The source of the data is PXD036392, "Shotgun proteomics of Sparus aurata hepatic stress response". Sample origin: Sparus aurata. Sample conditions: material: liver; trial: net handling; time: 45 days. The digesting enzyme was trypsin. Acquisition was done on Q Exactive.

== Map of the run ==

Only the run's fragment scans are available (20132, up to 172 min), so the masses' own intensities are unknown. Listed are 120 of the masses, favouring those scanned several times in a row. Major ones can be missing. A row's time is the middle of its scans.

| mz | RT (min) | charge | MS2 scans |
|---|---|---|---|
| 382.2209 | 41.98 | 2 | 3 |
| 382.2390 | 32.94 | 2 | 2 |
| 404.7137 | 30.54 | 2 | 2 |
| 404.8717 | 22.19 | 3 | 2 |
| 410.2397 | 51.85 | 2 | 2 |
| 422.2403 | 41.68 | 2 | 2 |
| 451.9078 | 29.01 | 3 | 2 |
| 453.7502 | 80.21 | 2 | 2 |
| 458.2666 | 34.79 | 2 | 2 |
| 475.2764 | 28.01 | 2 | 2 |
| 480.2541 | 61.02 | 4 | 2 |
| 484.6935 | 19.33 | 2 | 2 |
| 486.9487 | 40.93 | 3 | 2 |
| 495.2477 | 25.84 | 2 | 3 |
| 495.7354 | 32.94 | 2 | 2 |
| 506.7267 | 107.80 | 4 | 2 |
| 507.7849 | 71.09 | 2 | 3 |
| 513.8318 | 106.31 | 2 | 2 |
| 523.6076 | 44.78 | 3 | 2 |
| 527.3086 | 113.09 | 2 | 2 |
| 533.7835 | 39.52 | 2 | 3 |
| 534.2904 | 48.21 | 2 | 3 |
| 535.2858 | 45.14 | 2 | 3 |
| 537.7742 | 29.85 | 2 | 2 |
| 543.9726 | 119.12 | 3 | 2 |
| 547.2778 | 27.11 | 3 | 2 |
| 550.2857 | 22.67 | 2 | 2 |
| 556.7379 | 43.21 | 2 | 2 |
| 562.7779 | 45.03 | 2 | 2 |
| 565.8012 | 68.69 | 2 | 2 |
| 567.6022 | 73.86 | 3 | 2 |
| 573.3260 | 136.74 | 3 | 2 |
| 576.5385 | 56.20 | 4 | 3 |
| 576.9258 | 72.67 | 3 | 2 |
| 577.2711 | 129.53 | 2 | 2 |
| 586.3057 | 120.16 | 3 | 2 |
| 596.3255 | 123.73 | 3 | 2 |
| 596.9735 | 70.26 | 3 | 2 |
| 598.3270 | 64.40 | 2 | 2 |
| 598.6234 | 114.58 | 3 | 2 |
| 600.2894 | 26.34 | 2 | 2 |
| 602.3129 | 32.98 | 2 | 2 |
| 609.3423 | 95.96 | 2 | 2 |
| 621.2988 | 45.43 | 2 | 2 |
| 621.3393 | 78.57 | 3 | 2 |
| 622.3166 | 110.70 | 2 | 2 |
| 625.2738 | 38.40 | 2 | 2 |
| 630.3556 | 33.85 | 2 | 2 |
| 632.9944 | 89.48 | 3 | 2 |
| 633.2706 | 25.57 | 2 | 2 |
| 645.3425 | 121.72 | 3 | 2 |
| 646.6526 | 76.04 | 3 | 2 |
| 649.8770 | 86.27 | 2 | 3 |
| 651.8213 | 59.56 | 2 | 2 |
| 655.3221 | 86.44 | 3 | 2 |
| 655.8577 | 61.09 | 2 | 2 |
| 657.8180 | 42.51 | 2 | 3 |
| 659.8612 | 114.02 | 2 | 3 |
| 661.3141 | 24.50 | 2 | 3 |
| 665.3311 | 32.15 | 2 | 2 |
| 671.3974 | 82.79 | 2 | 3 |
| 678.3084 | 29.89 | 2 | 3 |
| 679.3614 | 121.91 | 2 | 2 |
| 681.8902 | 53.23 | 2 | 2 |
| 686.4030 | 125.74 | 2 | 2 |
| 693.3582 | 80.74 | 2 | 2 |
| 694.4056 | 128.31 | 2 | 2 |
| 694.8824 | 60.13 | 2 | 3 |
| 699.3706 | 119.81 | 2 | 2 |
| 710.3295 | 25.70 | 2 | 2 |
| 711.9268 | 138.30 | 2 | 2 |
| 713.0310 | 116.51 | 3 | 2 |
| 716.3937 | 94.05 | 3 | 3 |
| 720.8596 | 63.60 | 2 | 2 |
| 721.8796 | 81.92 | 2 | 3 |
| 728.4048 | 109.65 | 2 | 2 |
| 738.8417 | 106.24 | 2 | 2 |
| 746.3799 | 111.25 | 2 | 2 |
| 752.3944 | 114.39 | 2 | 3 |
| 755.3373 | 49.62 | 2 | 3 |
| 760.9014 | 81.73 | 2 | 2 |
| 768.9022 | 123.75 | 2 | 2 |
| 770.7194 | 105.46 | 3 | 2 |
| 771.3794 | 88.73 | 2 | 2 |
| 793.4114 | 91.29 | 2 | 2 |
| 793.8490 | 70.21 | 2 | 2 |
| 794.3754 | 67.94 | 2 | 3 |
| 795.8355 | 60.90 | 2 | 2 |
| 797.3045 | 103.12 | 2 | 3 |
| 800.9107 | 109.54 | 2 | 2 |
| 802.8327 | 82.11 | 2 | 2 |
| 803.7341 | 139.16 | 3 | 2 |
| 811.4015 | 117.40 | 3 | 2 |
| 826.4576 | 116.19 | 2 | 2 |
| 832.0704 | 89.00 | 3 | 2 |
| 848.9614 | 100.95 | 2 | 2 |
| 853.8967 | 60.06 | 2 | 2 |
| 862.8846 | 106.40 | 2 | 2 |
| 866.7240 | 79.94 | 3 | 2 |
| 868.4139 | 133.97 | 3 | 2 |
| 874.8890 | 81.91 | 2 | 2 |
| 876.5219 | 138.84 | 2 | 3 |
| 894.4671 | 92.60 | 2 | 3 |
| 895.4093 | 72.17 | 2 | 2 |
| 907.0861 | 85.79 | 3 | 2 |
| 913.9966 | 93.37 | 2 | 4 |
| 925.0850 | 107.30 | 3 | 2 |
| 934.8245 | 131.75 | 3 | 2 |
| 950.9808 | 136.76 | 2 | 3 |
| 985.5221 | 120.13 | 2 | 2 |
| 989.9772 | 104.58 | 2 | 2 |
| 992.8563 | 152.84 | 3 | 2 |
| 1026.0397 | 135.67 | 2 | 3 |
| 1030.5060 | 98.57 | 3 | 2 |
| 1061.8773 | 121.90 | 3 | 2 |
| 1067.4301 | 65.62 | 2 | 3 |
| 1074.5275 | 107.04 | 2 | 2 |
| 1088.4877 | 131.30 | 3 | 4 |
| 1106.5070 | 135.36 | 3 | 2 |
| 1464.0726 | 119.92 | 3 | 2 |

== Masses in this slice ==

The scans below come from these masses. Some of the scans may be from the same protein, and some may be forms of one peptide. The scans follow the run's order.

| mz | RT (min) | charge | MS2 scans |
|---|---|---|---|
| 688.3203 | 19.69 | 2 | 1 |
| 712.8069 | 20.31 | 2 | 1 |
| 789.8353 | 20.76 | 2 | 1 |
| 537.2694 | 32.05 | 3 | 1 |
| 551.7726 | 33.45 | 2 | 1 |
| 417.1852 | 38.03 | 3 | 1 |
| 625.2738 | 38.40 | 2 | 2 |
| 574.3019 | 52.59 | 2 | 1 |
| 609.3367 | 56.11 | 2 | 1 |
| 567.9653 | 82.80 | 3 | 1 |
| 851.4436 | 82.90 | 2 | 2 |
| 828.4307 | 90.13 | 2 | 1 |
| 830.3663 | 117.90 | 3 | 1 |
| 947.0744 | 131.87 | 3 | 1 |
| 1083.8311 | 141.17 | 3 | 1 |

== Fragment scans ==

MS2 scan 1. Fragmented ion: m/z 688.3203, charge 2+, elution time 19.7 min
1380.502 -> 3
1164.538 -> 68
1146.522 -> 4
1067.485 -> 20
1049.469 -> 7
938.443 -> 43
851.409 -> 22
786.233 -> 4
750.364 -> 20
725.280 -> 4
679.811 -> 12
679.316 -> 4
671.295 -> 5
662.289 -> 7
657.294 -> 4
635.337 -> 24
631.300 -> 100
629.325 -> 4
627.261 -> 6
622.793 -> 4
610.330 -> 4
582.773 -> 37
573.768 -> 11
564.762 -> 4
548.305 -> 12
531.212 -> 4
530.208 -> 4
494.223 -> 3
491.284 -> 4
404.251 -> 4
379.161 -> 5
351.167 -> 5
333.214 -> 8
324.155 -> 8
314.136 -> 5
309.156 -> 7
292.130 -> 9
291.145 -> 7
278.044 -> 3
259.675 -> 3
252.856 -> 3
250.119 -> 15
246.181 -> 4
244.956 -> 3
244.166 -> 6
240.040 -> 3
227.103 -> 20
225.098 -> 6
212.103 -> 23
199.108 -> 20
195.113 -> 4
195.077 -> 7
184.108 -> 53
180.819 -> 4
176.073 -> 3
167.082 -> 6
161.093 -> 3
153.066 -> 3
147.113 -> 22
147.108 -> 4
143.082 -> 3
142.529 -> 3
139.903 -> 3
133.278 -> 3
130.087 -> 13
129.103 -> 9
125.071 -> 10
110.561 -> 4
Annotation:
| m/z | ion |
|---|---|
| 147.11 | y1 |
| 246.18 | y2 |
| 333.21 | y3 |
| 404.25 | y4 |
| 491.28 | y5 |
| 548.31 | y6 |
| 635.34 | y7 |
| 750.36 | y8 |
| 851.41 | y9 |
| 938.44 | y10 |
| 1067.49 | y11 |
| 1164.54 | y12 |
| 582.77 | y12++ |
| 631.30 | y13++ |
| 212.10 | b2 |
| 309.16 | b3 |
| 129.10 | y1-H2O |
| 130.09 | y1-NH3 |
| 1049.47 | y11-H2O |
| 1146.52 | y12-H2O |
| 573.77 | y12-H2O++ |
| 195.08 | b2-NH3 |
| 291.15 | b3-H2O |
| 292.13 | b3-NH3 |
| 184.11 | a2 |
| 679.32 | precursor-H2O++ |
| 679.81 | precursor-NH3++ |
| 195.11 | internal PP |
| 199.11 | internal PE-CO |
| 227.10 | internal PE |
| 314.14 | internal PES |
| 324.16 | internal PPE |
| 530.21 | internal PESTD |
| 627.26 | internal PPESTD |
Peptide call: NPPESTDSGSASVK, probability 99%
From: Eukaryotic translation initiation factor 5 (EIF5, A0A671WIA6)

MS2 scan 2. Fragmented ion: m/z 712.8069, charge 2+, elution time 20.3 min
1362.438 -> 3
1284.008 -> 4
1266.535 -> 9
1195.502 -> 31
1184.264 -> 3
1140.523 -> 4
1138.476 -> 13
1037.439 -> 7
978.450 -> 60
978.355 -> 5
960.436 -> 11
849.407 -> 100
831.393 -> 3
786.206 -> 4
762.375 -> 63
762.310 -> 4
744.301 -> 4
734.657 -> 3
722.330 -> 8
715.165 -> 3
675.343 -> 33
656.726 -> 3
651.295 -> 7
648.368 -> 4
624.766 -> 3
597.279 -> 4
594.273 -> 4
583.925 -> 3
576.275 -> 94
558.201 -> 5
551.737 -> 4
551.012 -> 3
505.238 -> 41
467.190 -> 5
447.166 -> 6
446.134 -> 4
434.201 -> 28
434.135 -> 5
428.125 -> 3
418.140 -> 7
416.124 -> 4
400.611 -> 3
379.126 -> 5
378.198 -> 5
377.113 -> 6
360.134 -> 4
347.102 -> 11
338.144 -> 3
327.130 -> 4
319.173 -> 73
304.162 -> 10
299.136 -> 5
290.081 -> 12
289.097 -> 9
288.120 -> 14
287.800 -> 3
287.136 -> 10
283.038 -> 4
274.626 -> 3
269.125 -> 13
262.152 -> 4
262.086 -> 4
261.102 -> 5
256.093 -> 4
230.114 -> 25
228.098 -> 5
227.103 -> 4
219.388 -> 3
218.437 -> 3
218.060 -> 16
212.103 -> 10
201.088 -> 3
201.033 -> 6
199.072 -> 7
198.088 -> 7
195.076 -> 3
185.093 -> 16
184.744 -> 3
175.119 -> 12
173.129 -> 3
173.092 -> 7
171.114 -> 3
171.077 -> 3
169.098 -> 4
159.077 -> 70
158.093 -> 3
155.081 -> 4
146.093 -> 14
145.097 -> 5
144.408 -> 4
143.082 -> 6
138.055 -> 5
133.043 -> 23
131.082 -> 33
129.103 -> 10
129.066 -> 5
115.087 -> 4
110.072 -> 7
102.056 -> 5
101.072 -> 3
Annotation:
| m/z | ion |
|---|---|
| 175.12 | y1 |
| 262.15 | y2 |
| 319.17 | y3 |
| 434.20 | y4 |
| 505.24 | y5 |
| 576.28 | y6 |
| 675.34 | y7 |
| 762.38 | y8 |
| 849.41 | y9 |
| 978.45 | y10 |
| 1138.48 | y11 |
| 1195.50 | y12 |
| 1266.54 | y13 |
| 159.08 | b2 |
| 230.11 | b3 |
| 287.14 | b4 |
| 447.17 | b5 |
| 158.09 | y1-NH3 |
| 831.39 | y9-H2O |
| 960.44 | y10-H2O |
| 624.77 | y13-H2O++ |
| 212.10 | b3-H2O |
| 269.13 | b4-H2O |
| 558.20 | b6-H2O |
| 131.08 | a2 |
| 101.07 | internal AG-CO |
| 115.09 | internal AA-CO |
| 129.07 | internal AG |
| 143.08 | internal AA |
| 171.11 | internal VA |
| 218.06 | internal GC(cam) |
| 262.09 | internal C(cam)E-CO |
| 289.10 | internal AGC(cam) |
| 290.08 | internal C(cam)E |
| 347.10 | internal GC(cam)E |
| 360.13 | internal AAGC(cam) |
| 377.11 | internal C(cam)ES |
| 418.14 | internal AGC(cam)E |
| 434.14 | internal GC(cam)ES |
| 102.06 | imm. E |
| 133.04 | imm. C(cam) |
Peptide call: SAAGC(cam)ESSVAADGSR, probability 99%
From: O-acyltransferase (DGAT1, A0A671U873)

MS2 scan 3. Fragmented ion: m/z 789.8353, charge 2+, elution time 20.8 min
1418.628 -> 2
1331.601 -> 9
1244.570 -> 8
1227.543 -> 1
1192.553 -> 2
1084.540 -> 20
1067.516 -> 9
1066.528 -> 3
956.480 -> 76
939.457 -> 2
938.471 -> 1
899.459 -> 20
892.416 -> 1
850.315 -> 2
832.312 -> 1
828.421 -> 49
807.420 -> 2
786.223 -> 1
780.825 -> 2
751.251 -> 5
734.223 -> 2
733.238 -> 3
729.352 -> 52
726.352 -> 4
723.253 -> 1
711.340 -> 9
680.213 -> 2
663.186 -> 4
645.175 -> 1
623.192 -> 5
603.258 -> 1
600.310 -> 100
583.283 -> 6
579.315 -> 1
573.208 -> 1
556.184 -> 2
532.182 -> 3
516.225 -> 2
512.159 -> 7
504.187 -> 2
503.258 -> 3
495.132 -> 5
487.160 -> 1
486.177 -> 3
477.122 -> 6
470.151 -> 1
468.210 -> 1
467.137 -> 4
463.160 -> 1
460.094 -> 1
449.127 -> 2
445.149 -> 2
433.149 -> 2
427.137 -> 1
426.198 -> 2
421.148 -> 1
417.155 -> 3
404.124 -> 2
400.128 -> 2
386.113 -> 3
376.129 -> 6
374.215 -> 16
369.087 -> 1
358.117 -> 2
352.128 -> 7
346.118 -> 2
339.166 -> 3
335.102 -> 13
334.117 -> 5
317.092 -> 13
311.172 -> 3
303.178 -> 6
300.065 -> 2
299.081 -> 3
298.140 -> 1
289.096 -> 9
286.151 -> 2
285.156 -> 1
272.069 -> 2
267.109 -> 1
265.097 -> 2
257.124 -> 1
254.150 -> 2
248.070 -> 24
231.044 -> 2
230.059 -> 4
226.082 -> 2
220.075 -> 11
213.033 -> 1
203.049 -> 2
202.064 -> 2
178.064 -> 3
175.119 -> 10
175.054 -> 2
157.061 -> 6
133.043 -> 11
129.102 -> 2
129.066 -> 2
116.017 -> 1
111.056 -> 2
Annotation:
| m/z | ion |
|---|---|
| 175.12 | y1 |
| 303.18 | y2 |
| 374.22 | y3 |
| 503.26 | y4 |
| 600.31 | y5 |
| 729.35 | y6 |
| 828.42 | y7 |
| 899.46 | y8 |
| 956.48 | y9 |
| 1084.54 | y10 |
| 1244.57 | y11 |
| 1331.60 | y12 |
| 1418.63 | y13 |
| 248.07 | b2 |
| 335.10 | b3 |
| 495.13 | b4 |
| 623.19 | b5 |
| 680.21 | b6 |
| 751.25 | b7 |
| 850.32 | b8 |
| 286.15 | y2-NH3 |
| 583.28 | y5-NH3 |
| 711.34 | y6-H2O |
| 938.47 | y9-H2O |
| 939.46 | y9-NH3 |
| 1066.53 | y10-H2O |
| 1067.52 | y10-NH3 |
| 1227.54 | y11-NH3 |
| 230.06 | b2-H2O |
| 317.09 | b3-H2O |
| 477.12 | b4-H2O |
| 663.19 | b6-NH3 |
| 733.24 | b7-H2O |
| 734.22 | b7-NH3 |
| 832.31 | b8-H2O |
| 133.04 | a1 |
| 220.08 | a2 |
| 467.14 | a4 |
| 723.25 | a7 |
| 780.83 | precursor-H2O++ |
| 129.07 | internal GA |
| 257.12 | internal QGA |
| 289.10 | internal C(cam)Q |
| 298.14 | internal PEA |
| 346.12 | internal C(cam)QG |
| 358.12 | internal SC(cam)Q-H2O |
| 376.13 | internal SC(cam)Q |
| 417.16 | internal C(cam)QGA |
| 426.20 | internal PEAQ |
| 433.15 | internal SC(cam)QG |
| 463.16 | internal SSC(cam)Q |
Peptide call: C(cam)SSC(cam)QGAVEPEAQR, probability 99%
From: Testin (TES, A0A671V1X9)

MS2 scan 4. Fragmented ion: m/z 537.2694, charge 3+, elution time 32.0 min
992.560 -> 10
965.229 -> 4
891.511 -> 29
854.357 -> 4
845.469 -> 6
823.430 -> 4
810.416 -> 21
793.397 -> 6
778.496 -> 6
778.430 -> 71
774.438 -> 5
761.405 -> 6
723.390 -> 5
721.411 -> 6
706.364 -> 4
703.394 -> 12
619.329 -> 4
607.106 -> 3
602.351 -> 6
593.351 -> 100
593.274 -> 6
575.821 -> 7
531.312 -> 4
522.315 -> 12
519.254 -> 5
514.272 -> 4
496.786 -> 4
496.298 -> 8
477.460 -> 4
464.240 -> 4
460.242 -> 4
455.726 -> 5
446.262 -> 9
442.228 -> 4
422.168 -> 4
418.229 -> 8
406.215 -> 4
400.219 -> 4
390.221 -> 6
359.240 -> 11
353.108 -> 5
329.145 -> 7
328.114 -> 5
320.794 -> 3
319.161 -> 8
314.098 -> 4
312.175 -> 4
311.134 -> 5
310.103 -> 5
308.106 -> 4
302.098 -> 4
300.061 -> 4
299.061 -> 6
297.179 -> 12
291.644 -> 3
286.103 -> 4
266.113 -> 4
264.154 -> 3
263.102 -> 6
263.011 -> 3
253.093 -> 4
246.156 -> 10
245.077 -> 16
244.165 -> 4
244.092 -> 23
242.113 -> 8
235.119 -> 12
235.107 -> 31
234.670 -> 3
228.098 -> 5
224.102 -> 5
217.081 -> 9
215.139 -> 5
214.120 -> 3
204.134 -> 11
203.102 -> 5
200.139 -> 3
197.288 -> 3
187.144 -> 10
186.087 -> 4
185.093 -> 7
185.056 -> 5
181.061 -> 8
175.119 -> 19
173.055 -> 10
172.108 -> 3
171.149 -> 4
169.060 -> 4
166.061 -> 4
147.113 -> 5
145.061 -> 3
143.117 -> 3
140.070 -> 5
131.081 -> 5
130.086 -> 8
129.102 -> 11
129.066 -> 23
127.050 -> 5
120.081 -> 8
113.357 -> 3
Annotation:
| m/z | ion |
|---|---|
| 175.12 | y1 |
| 246.16 | y2 |
| 359.24 | y3 |
| 496.30 | y4 |
| 593.35 | y5 |
| 297.18 | y5++ |
| 721.41 | y6 |
| 778.43 | y7 |
| 891.51 | y8 |
| 446.26 | y8++ |
| 992.56 | y9 |
| 496.79 | y9++ |
| 575.82 | y11++ |
| 619.33 | y12++ |
| 129.07 | b2 |
| 244.09 | b3 |
| 761.41 | y7-NH3 |
| 127.05 | internal SG-H2O |
| 145.06 | internal SG |
| 173.06 | internal GD |
| 185.09 | internal TT-H2O |
| 186.09 | internal GQ |
| 187.14 | internal TL-CO |
| 203.10 | internal TT |
| 215.14 | internal TL |
| 217.08 | internal ES |
| 235.12 | internal PH |
| 245.08 | internal DE |
| 302.10 | internal GDE |
| 400.22 | internal TLGQ |
Peptide call: AGDESGTTLGQPHLAR, probability 99%
From: protein-synthesizing GTPase (EIF2S3B, A0A671XBB7)

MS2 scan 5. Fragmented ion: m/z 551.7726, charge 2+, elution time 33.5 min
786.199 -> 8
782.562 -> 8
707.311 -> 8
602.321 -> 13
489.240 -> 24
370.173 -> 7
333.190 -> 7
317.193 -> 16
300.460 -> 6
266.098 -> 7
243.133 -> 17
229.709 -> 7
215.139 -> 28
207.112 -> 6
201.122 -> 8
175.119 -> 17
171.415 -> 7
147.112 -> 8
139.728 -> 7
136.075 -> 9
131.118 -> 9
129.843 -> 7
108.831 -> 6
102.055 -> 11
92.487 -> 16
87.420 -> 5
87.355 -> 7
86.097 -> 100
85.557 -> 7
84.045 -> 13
Annotation:
| m/z | ion |
|---|---|
| 175.12 | y1 |
| 317.19 | y3 |
| 489.24 | y5 |
| 602.32 | y6 |
| 243.13 | b2 |
| 215.14 | a2 |
| 84.05 | imm. E-H2O |
| 86.10 | imm. L/I |
| 102.06 | imm. E |
Peptide call: IEEELGDAAR, probability 99%
From: phosphopyruvate hydratase (eno1b, A0A671XLL4)

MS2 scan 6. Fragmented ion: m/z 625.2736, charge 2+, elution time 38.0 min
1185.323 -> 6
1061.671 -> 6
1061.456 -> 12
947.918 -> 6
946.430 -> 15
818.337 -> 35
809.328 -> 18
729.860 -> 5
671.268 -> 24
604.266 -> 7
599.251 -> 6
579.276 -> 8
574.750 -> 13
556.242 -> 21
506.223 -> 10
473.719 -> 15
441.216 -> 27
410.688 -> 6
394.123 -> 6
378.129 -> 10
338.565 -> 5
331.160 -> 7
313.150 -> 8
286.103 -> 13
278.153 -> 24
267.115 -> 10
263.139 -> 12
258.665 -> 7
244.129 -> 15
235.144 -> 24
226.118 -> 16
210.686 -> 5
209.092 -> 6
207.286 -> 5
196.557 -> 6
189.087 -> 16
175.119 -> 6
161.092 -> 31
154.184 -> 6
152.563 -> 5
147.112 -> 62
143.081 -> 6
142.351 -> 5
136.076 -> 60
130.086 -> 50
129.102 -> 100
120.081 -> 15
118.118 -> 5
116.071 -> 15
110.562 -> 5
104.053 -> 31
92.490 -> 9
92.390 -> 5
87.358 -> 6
Annotation:
| m/z | ion |
|---|---|
| 147.11 | y1 |
| 278.15 | y2 |
| 441.22 | y3 |
| 556.24 | y4 |
| 671.27 | y5 |
| 818.34 | y6 |
| 946.43 | y7 |
| 473.72 | y7++ |
| 1061.46 | y8 |
| 574.75 | y9++ |
| 189.09 | b2 |
| 579.28 | b5 |
| 809.33 | b7 |
| 129.10 | y1-H2O |
| 130.09 | y1-NH3 |
| 286.10 | b3-H2O |
| 161.09 | a2 |
| 244.13 | internal DK |
| 313.15 | internal SDK-H2O |
| 331.16 | internal SDK |
| 378.13 | internal FDD |
| 394.12 | internal DDY |
| 506.22 | internal DKFD |
| 104.05 | imm. M |
| 120.08 | imm. F |
| 136.08 | imm. Y |
Peptide call: TSDKFDDYMK, probability 99%
From: Cellular retinoic acid-binding protein 1 (H-FABP, M9P0N9)

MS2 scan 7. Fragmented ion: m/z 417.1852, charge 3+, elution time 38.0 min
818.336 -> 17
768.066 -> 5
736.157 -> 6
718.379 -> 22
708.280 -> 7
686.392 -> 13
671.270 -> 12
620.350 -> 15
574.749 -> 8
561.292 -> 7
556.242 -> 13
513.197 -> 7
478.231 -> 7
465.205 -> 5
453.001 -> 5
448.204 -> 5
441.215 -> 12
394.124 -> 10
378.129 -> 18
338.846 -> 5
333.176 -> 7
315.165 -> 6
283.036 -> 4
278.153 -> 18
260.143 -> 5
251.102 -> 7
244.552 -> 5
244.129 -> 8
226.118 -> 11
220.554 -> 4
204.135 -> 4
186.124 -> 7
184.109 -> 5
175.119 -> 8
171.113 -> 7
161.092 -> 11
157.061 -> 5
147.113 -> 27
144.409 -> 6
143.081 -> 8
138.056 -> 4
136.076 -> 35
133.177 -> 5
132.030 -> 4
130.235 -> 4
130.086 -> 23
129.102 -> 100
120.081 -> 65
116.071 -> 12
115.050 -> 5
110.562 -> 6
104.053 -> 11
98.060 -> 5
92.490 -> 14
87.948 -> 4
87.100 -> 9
Same neutral mass as scan 6, at another charge and at about the same time. Shared peaks include scan 6's y1, y2, y3, y4, y5, y6 and y9++.
Annotation:
| m/z | ion |
|---|---|
| 147.11 | y1 |
| 278.15 | y2 |
| 441.22 | y3 |
| 556.24 | y4 |
| 671.27 | y5 |
| 818.34 | y6 |
| 574.75 | y9++ |
| 129.10 | y1-H2O |
| 130.09 | y1-NH3 |
| 260.14 | y2-H2O |
| 465.21 | y7-NH3++ |
| 161.09 | a2 |
| 378.13 | internal FDD |
| 394.12 | internal DDY |
| 478.23 | internal SDKF |
| 104.05 | imm. M |
| 120.08 | imm. F |
| 136.08 | imm. Y |
Peptide call: TSDKFDDYMK, probability 99%
From: Cellular retinoic acid-binding protein 1 (H-FABP, M9P0N9)

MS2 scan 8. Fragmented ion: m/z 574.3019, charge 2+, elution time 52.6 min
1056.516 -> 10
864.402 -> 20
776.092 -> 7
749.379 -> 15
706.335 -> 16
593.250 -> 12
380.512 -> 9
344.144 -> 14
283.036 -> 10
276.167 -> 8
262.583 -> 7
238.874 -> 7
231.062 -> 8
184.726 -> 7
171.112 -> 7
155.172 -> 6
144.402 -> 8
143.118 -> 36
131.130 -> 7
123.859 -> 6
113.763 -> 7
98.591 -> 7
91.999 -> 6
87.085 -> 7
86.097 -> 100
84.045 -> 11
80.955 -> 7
Annotation:
| m/z | ion |
|---|---|
| 276.17 | y2 |
| 749.38 | y7 |
| 864.40 | y8 |
| 171.11 | b2 |
| 143.12 | a2 |
| 84.05 | imm. E-H2O |
| 86.10 | imm. L/I |
Peptide call: GIIDSTVGETR, probability 90%
From: Calcium-transporting ATPase (LOC115583443, A0A671Y163)

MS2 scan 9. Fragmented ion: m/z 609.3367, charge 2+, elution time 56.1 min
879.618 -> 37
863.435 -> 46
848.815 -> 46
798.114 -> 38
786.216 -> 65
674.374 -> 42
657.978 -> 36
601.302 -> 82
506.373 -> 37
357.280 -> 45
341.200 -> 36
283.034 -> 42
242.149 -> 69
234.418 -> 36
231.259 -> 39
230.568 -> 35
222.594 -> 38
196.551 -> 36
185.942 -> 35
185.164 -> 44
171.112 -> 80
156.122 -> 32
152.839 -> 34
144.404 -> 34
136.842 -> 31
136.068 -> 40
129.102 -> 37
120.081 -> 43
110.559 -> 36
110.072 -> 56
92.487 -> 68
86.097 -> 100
Annotation:
| m/z | ion |
|---|---|
| 601.30 | y6 |
| 863.44 | y8 |
| 171.11 | b2 |
| 242.15 | b3 |
| 86.10 | imm. L/I |
Peptide call: IGALYVNGPGTR, probability 90%
From: Selenocysteine lyase (SCLY, A0A671W1B2)

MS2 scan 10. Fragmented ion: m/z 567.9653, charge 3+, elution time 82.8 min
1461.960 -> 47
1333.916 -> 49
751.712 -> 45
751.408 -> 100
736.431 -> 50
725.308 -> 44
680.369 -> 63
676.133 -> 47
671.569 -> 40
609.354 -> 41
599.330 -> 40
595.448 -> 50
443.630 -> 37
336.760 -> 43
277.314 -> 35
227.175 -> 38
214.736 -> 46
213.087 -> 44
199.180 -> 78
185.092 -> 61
Annotation:
| m/z | ion |
|---|---|
| 680.37 | y5 |
| 751.41 | y6 |
| 227.18 | b2 |
| 199.18 | a2 |
Peptide call: LIPDSPAEQALTYQR, probability 60%
From: Glutathione S-transferase rho (LOC115578778, A0A671U4W1), if the peptide is right

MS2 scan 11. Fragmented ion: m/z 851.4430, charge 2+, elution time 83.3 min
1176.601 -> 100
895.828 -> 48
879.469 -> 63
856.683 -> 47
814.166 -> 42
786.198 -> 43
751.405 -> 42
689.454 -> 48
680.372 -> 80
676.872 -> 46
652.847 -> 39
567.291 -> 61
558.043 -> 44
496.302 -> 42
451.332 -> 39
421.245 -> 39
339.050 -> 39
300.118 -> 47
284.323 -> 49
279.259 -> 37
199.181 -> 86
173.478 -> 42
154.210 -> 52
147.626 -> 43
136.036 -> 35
Annotation:
| m/z | ion |
|---|---|
| 567.29 | y4 |
| 680.37 | y5 |
| 751.41 | y6 |
| 879.47 | y7 |
| 1176.60 | y10 |
| 421.25 | b4-H2O |
| 199.18 | a2 |
| 300.12 | internal PDS |
Peptide call: LIPDSPAEQALTYQR, probability 90%
From: Glutathione S-transferase rho (LOC115578778, A0A671U4W1)

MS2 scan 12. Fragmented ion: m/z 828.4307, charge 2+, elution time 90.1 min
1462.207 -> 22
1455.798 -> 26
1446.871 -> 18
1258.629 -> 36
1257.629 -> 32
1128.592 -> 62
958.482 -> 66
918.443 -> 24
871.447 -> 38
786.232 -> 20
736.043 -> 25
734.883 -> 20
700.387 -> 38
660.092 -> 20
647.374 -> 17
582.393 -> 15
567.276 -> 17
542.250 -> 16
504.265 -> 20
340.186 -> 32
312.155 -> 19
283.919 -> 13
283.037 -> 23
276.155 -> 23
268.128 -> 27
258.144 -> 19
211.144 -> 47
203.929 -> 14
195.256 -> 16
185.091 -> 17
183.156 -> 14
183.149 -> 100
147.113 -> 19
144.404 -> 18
Annotation:
| m/z | ion |
|---|---|
| 147.11 | y1 |
| 276.16 | y2 |
| 504.27 | y4 |
| 700.39 | y6 |
| 871.45 | y8 |
| 958.48 | y9 |
| 1128.59 | y11 |
| 1257.63 | y12 |
| 268.13 | b3-H2O |
| 567.28 | b6-H2O |
| 258.14 | a3 |
| 312.16 | internal PVD |
| 340.19 | internal PIE |
| 1258.63 | y12 isotope |
Peptide call: TSPIEGLSGNPVDLEK, probability 99%
From: Calcium-transporting ATPase (LOC115583443, A0A671Y163)

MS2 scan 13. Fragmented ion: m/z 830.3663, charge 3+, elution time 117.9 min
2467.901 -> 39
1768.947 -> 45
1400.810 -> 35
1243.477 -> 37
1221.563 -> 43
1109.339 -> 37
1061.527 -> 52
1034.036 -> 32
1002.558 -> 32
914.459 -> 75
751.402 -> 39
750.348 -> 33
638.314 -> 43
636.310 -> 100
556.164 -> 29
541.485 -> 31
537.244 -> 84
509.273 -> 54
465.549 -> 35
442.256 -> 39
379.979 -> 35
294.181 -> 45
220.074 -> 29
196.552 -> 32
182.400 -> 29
Annotation:
| m/z | ion |
|---|---|
| 294.18 | y2 |
| 509.27 | y4 |
| 638.31 | y5 |
| 751.40 | y6 |
| 914.46 | y7 |
| 1061.53 | y8 |
| 1221.56 | y9 |
| 537.24 | b5 |
| 636.31 | b6 |
| 750.35 | b7 |
Peptide call: HGDNIVNESC(cam)AAC(cam)FYLESQFK, probability 99%
From: Glutathione S-transferase rho (LOC115578778, A0A671U4W1)

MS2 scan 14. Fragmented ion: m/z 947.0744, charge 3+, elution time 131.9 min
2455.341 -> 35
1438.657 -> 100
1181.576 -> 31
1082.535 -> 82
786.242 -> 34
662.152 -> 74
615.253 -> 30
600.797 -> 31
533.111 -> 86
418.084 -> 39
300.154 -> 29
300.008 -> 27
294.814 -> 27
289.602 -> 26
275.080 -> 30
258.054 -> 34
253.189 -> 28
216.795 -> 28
Annotation:
| m/z | ion |
|---|---|
| 1082.54 | y9 |
| 258.05 | b3 |
| 418.08 | b4 |
| 533.11 | b5 |
| 662.15 | b6 |
| 275.08 | internal GGC(cam) |
Peptide call: C(pyrocam)GGC(cam)DELIFSNEYTQAEGQNWHLK, probability 40%
From: Testin (TES, A0A671V1X9), if the peptide is right

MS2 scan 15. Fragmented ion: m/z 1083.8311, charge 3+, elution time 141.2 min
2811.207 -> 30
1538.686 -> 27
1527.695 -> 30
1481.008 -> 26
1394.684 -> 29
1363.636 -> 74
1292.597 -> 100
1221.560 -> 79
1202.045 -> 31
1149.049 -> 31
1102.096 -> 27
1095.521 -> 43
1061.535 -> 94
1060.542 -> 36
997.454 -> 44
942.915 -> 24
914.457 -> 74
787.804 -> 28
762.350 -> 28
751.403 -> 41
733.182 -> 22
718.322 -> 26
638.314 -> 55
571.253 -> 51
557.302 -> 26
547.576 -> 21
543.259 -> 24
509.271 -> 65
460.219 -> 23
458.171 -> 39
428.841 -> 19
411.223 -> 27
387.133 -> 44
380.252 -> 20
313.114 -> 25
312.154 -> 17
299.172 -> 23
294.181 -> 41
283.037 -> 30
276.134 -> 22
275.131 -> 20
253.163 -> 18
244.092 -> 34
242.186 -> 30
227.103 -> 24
Annotation:
| m/z | ion |
|---|---|
| 294.18 | y2 |
| 509.27 | y4 |
| 638.31 | y5 |
| 751.40 | y6 |
| 914.46 | y7 |
| 1061.54 | y8 |
| 1221.56 | y9 |
| 1292.60 | y10 |
| 1363.64 | y11 |
| 299.17 | b3 |
| 244.09 | internal NE |
| 276.13 | internal QF |
Peptide call: GQLPSFKHGDN(deam)IVNESC(cam)AAC(cam)FYLESQFK as its M+2 isotope, probability 55% or GQLPSFKHGDNIVN(deam)ESC(cam)AAC(cam)FYLESQFK as its M+2 isotope, probability 35%
From: Glutathione S-transferase rho (LOC115578778, A0A671U4W1)

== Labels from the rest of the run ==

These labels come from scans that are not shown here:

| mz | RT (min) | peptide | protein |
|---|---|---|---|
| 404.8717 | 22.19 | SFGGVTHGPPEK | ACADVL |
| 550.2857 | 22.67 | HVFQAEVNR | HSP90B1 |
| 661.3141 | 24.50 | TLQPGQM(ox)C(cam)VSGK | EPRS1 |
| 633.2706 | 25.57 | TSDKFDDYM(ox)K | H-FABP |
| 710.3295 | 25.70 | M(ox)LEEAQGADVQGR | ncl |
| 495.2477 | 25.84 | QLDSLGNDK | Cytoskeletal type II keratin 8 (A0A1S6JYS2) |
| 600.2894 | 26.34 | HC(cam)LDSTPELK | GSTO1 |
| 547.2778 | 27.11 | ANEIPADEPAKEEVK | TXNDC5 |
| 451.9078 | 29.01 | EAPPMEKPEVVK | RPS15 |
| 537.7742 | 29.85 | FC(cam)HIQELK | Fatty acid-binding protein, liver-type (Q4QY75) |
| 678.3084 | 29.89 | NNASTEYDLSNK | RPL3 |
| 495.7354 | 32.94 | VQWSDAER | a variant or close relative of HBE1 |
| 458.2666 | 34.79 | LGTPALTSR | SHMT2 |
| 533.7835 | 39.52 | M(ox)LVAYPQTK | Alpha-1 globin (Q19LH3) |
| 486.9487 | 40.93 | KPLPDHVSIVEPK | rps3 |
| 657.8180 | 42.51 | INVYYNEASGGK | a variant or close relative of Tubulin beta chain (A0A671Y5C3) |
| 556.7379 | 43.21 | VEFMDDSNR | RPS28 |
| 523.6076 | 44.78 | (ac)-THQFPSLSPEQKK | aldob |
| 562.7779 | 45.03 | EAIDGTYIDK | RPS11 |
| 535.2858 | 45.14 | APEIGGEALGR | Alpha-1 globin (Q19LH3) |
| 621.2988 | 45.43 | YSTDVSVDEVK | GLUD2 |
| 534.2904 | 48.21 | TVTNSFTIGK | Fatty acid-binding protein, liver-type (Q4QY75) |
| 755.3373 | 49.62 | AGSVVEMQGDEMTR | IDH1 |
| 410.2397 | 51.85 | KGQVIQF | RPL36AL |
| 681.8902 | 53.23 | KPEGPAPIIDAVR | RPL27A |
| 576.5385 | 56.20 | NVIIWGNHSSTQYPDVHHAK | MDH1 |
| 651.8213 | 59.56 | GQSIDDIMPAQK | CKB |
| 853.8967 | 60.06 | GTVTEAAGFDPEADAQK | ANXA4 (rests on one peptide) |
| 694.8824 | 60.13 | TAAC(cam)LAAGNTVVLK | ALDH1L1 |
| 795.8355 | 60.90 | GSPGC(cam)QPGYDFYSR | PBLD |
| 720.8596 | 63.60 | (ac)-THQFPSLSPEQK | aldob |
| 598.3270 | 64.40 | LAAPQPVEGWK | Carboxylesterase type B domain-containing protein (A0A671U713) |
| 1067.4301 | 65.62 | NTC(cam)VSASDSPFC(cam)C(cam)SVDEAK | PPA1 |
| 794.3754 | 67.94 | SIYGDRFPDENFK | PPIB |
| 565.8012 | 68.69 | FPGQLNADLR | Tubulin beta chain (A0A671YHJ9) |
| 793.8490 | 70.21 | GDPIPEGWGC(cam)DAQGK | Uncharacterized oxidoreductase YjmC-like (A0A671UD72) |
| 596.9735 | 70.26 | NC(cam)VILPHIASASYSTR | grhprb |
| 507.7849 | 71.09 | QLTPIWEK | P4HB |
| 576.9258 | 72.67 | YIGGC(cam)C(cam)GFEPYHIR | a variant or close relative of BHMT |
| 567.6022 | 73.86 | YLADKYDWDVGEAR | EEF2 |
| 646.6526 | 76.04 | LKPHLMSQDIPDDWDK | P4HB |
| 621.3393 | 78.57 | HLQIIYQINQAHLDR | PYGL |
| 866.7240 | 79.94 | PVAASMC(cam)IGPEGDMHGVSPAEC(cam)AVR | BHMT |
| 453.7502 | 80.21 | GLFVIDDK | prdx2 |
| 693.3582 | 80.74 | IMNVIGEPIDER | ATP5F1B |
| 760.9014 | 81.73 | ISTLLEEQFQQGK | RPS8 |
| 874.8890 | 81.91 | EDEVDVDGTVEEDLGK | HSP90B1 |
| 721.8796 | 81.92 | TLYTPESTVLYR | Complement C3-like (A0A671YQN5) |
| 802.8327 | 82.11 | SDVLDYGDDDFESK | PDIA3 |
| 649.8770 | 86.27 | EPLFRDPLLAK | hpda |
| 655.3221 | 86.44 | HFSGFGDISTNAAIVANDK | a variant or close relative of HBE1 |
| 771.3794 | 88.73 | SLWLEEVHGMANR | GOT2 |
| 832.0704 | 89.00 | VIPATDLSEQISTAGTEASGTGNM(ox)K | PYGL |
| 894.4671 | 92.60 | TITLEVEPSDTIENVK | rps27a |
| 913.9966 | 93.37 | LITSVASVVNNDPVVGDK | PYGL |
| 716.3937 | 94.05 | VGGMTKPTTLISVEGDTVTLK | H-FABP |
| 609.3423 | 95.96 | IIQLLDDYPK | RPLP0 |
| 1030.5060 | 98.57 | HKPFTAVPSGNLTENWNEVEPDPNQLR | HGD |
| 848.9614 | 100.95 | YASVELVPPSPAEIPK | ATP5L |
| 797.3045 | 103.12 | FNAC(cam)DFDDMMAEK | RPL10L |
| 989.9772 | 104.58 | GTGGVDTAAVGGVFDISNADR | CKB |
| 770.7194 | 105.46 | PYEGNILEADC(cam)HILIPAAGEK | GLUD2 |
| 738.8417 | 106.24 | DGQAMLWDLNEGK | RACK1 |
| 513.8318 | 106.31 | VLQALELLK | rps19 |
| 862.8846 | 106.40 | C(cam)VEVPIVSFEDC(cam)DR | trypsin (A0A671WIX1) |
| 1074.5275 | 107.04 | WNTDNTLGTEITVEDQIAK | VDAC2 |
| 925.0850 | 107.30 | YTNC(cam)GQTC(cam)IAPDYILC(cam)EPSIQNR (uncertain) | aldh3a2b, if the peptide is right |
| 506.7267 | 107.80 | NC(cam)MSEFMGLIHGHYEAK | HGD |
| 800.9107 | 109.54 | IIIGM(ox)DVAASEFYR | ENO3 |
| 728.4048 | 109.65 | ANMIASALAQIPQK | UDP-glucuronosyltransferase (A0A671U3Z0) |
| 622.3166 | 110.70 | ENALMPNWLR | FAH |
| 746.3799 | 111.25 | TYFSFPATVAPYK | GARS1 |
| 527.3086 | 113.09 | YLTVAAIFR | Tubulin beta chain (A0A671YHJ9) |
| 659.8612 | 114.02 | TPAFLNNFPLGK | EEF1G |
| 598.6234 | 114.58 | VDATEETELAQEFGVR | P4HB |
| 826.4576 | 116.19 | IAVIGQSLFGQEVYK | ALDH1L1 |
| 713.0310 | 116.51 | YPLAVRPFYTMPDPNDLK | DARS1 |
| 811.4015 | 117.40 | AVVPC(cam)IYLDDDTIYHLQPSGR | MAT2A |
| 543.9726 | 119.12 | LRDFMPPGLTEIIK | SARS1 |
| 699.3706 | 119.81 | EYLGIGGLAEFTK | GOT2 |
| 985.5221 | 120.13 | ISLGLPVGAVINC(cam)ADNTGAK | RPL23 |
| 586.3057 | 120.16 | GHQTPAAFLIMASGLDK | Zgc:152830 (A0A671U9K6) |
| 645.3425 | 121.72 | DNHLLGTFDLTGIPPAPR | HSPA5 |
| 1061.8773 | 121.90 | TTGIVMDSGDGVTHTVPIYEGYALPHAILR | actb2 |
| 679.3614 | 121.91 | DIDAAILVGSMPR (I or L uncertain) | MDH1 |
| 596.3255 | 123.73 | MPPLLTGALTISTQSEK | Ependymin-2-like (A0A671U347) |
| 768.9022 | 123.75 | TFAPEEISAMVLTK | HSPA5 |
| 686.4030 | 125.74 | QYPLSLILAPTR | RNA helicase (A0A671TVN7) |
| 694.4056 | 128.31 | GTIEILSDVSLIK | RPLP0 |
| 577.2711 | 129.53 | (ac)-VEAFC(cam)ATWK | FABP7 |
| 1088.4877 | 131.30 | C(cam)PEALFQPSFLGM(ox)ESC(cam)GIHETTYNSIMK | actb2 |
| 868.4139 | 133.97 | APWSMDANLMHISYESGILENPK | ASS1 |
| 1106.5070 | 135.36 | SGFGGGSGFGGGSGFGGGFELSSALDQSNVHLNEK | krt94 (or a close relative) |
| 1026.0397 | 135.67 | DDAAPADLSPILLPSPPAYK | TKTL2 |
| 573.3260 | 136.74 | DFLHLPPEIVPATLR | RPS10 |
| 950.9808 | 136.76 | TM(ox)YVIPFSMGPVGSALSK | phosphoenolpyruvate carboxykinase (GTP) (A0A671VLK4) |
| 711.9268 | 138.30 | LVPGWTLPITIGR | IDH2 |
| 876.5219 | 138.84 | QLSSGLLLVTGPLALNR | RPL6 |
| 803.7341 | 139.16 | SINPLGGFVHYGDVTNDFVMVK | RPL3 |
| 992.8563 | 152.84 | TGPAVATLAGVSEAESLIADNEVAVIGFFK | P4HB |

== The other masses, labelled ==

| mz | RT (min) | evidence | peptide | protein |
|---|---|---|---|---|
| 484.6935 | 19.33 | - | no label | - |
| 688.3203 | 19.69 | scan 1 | NPPESTDSGSASVK | EIF5 |
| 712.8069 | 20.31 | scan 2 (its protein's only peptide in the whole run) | SAAGC(cam)ESSVAADGSR | DGAT1 (rests on one peptide) |
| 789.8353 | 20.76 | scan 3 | C(cam)SSC(cam)QGAVEPEAQR | TES |
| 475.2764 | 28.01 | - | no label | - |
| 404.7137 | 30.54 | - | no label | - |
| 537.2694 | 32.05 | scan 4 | AGDESGTTLGQPHLAR | EIF2S3B |
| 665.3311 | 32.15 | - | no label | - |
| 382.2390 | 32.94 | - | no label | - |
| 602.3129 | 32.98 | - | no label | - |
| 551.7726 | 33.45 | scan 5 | IEEELGDAAR | eno1b |
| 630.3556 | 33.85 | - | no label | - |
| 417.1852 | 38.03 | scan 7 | TSDKFDDYMK | H-FABP |
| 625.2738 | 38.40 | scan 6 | TSDKFDDYMK | H-FABP |
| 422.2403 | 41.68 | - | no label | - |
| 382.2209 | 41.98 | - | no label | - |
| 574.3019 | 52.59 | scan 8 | GIIDSTVGETR | Calcium-transporting ATPase (A0A671Y163) |
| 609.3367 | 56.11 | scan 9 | IGALYVNGPGTR | SCLY |
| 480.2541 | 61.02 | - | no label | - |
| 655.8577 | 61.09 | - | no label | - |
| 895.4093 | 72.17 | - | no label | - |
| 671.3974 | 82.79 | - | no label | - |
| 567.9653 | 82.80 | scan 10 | LIPDSPAEQALTYQR (uncertain) | Glutathione S-transferase rho (A0A671U4W1), if the peptide is right |
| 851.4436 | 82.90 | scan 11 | LIPDSPAEQALTYQR | Glutathione S-transferase rho (A0A671U4W1) |
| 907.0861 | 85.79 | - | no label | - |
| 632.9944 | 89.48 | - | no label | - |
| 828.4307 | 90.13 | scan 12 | TSPIEGLSGNPVDLEK | Calcium-transporting ATPase (A0A671Y163) |
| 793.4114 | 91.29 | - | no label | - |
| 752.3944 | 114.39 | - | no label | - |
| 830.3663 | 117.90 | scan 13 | HGDNIVNESC(cam)AAC(cam)FYLESQFK | Glutathione S-transferase rho (A0A671U4W1) |
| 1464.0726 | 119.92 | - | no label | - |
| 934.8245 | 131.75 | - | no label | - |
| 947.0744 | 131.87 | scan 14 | C(pyrocam)GGC(cam)DELIFSNEYTQAEGQNWHLK (only a guess) | TES, if the peptide is right |
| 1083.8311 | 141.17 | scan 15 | GQLPSFKHGDN(deam)IVNESC(cam)AAC(cam)FYLESQFK as its M+2 isotope (uncertain) | Glutathione S-transferase rho (A0A671U4W1) |

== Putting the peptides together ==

- Scans 8 and 12: 2 peptides of Calcium-transporting ATPase (LOC115583443, A0A671Y163). These scans cover residues 61-76 and 773-783 of its 1238 residues.
- Scans 11, 13 and 15: 3 peptides of Glutathione S-transferase rho (LOC115578778, A0A671U4W1). These scans cover residues 55-82 and 88-102 of its 226 residues. Scan 10 may belong here too.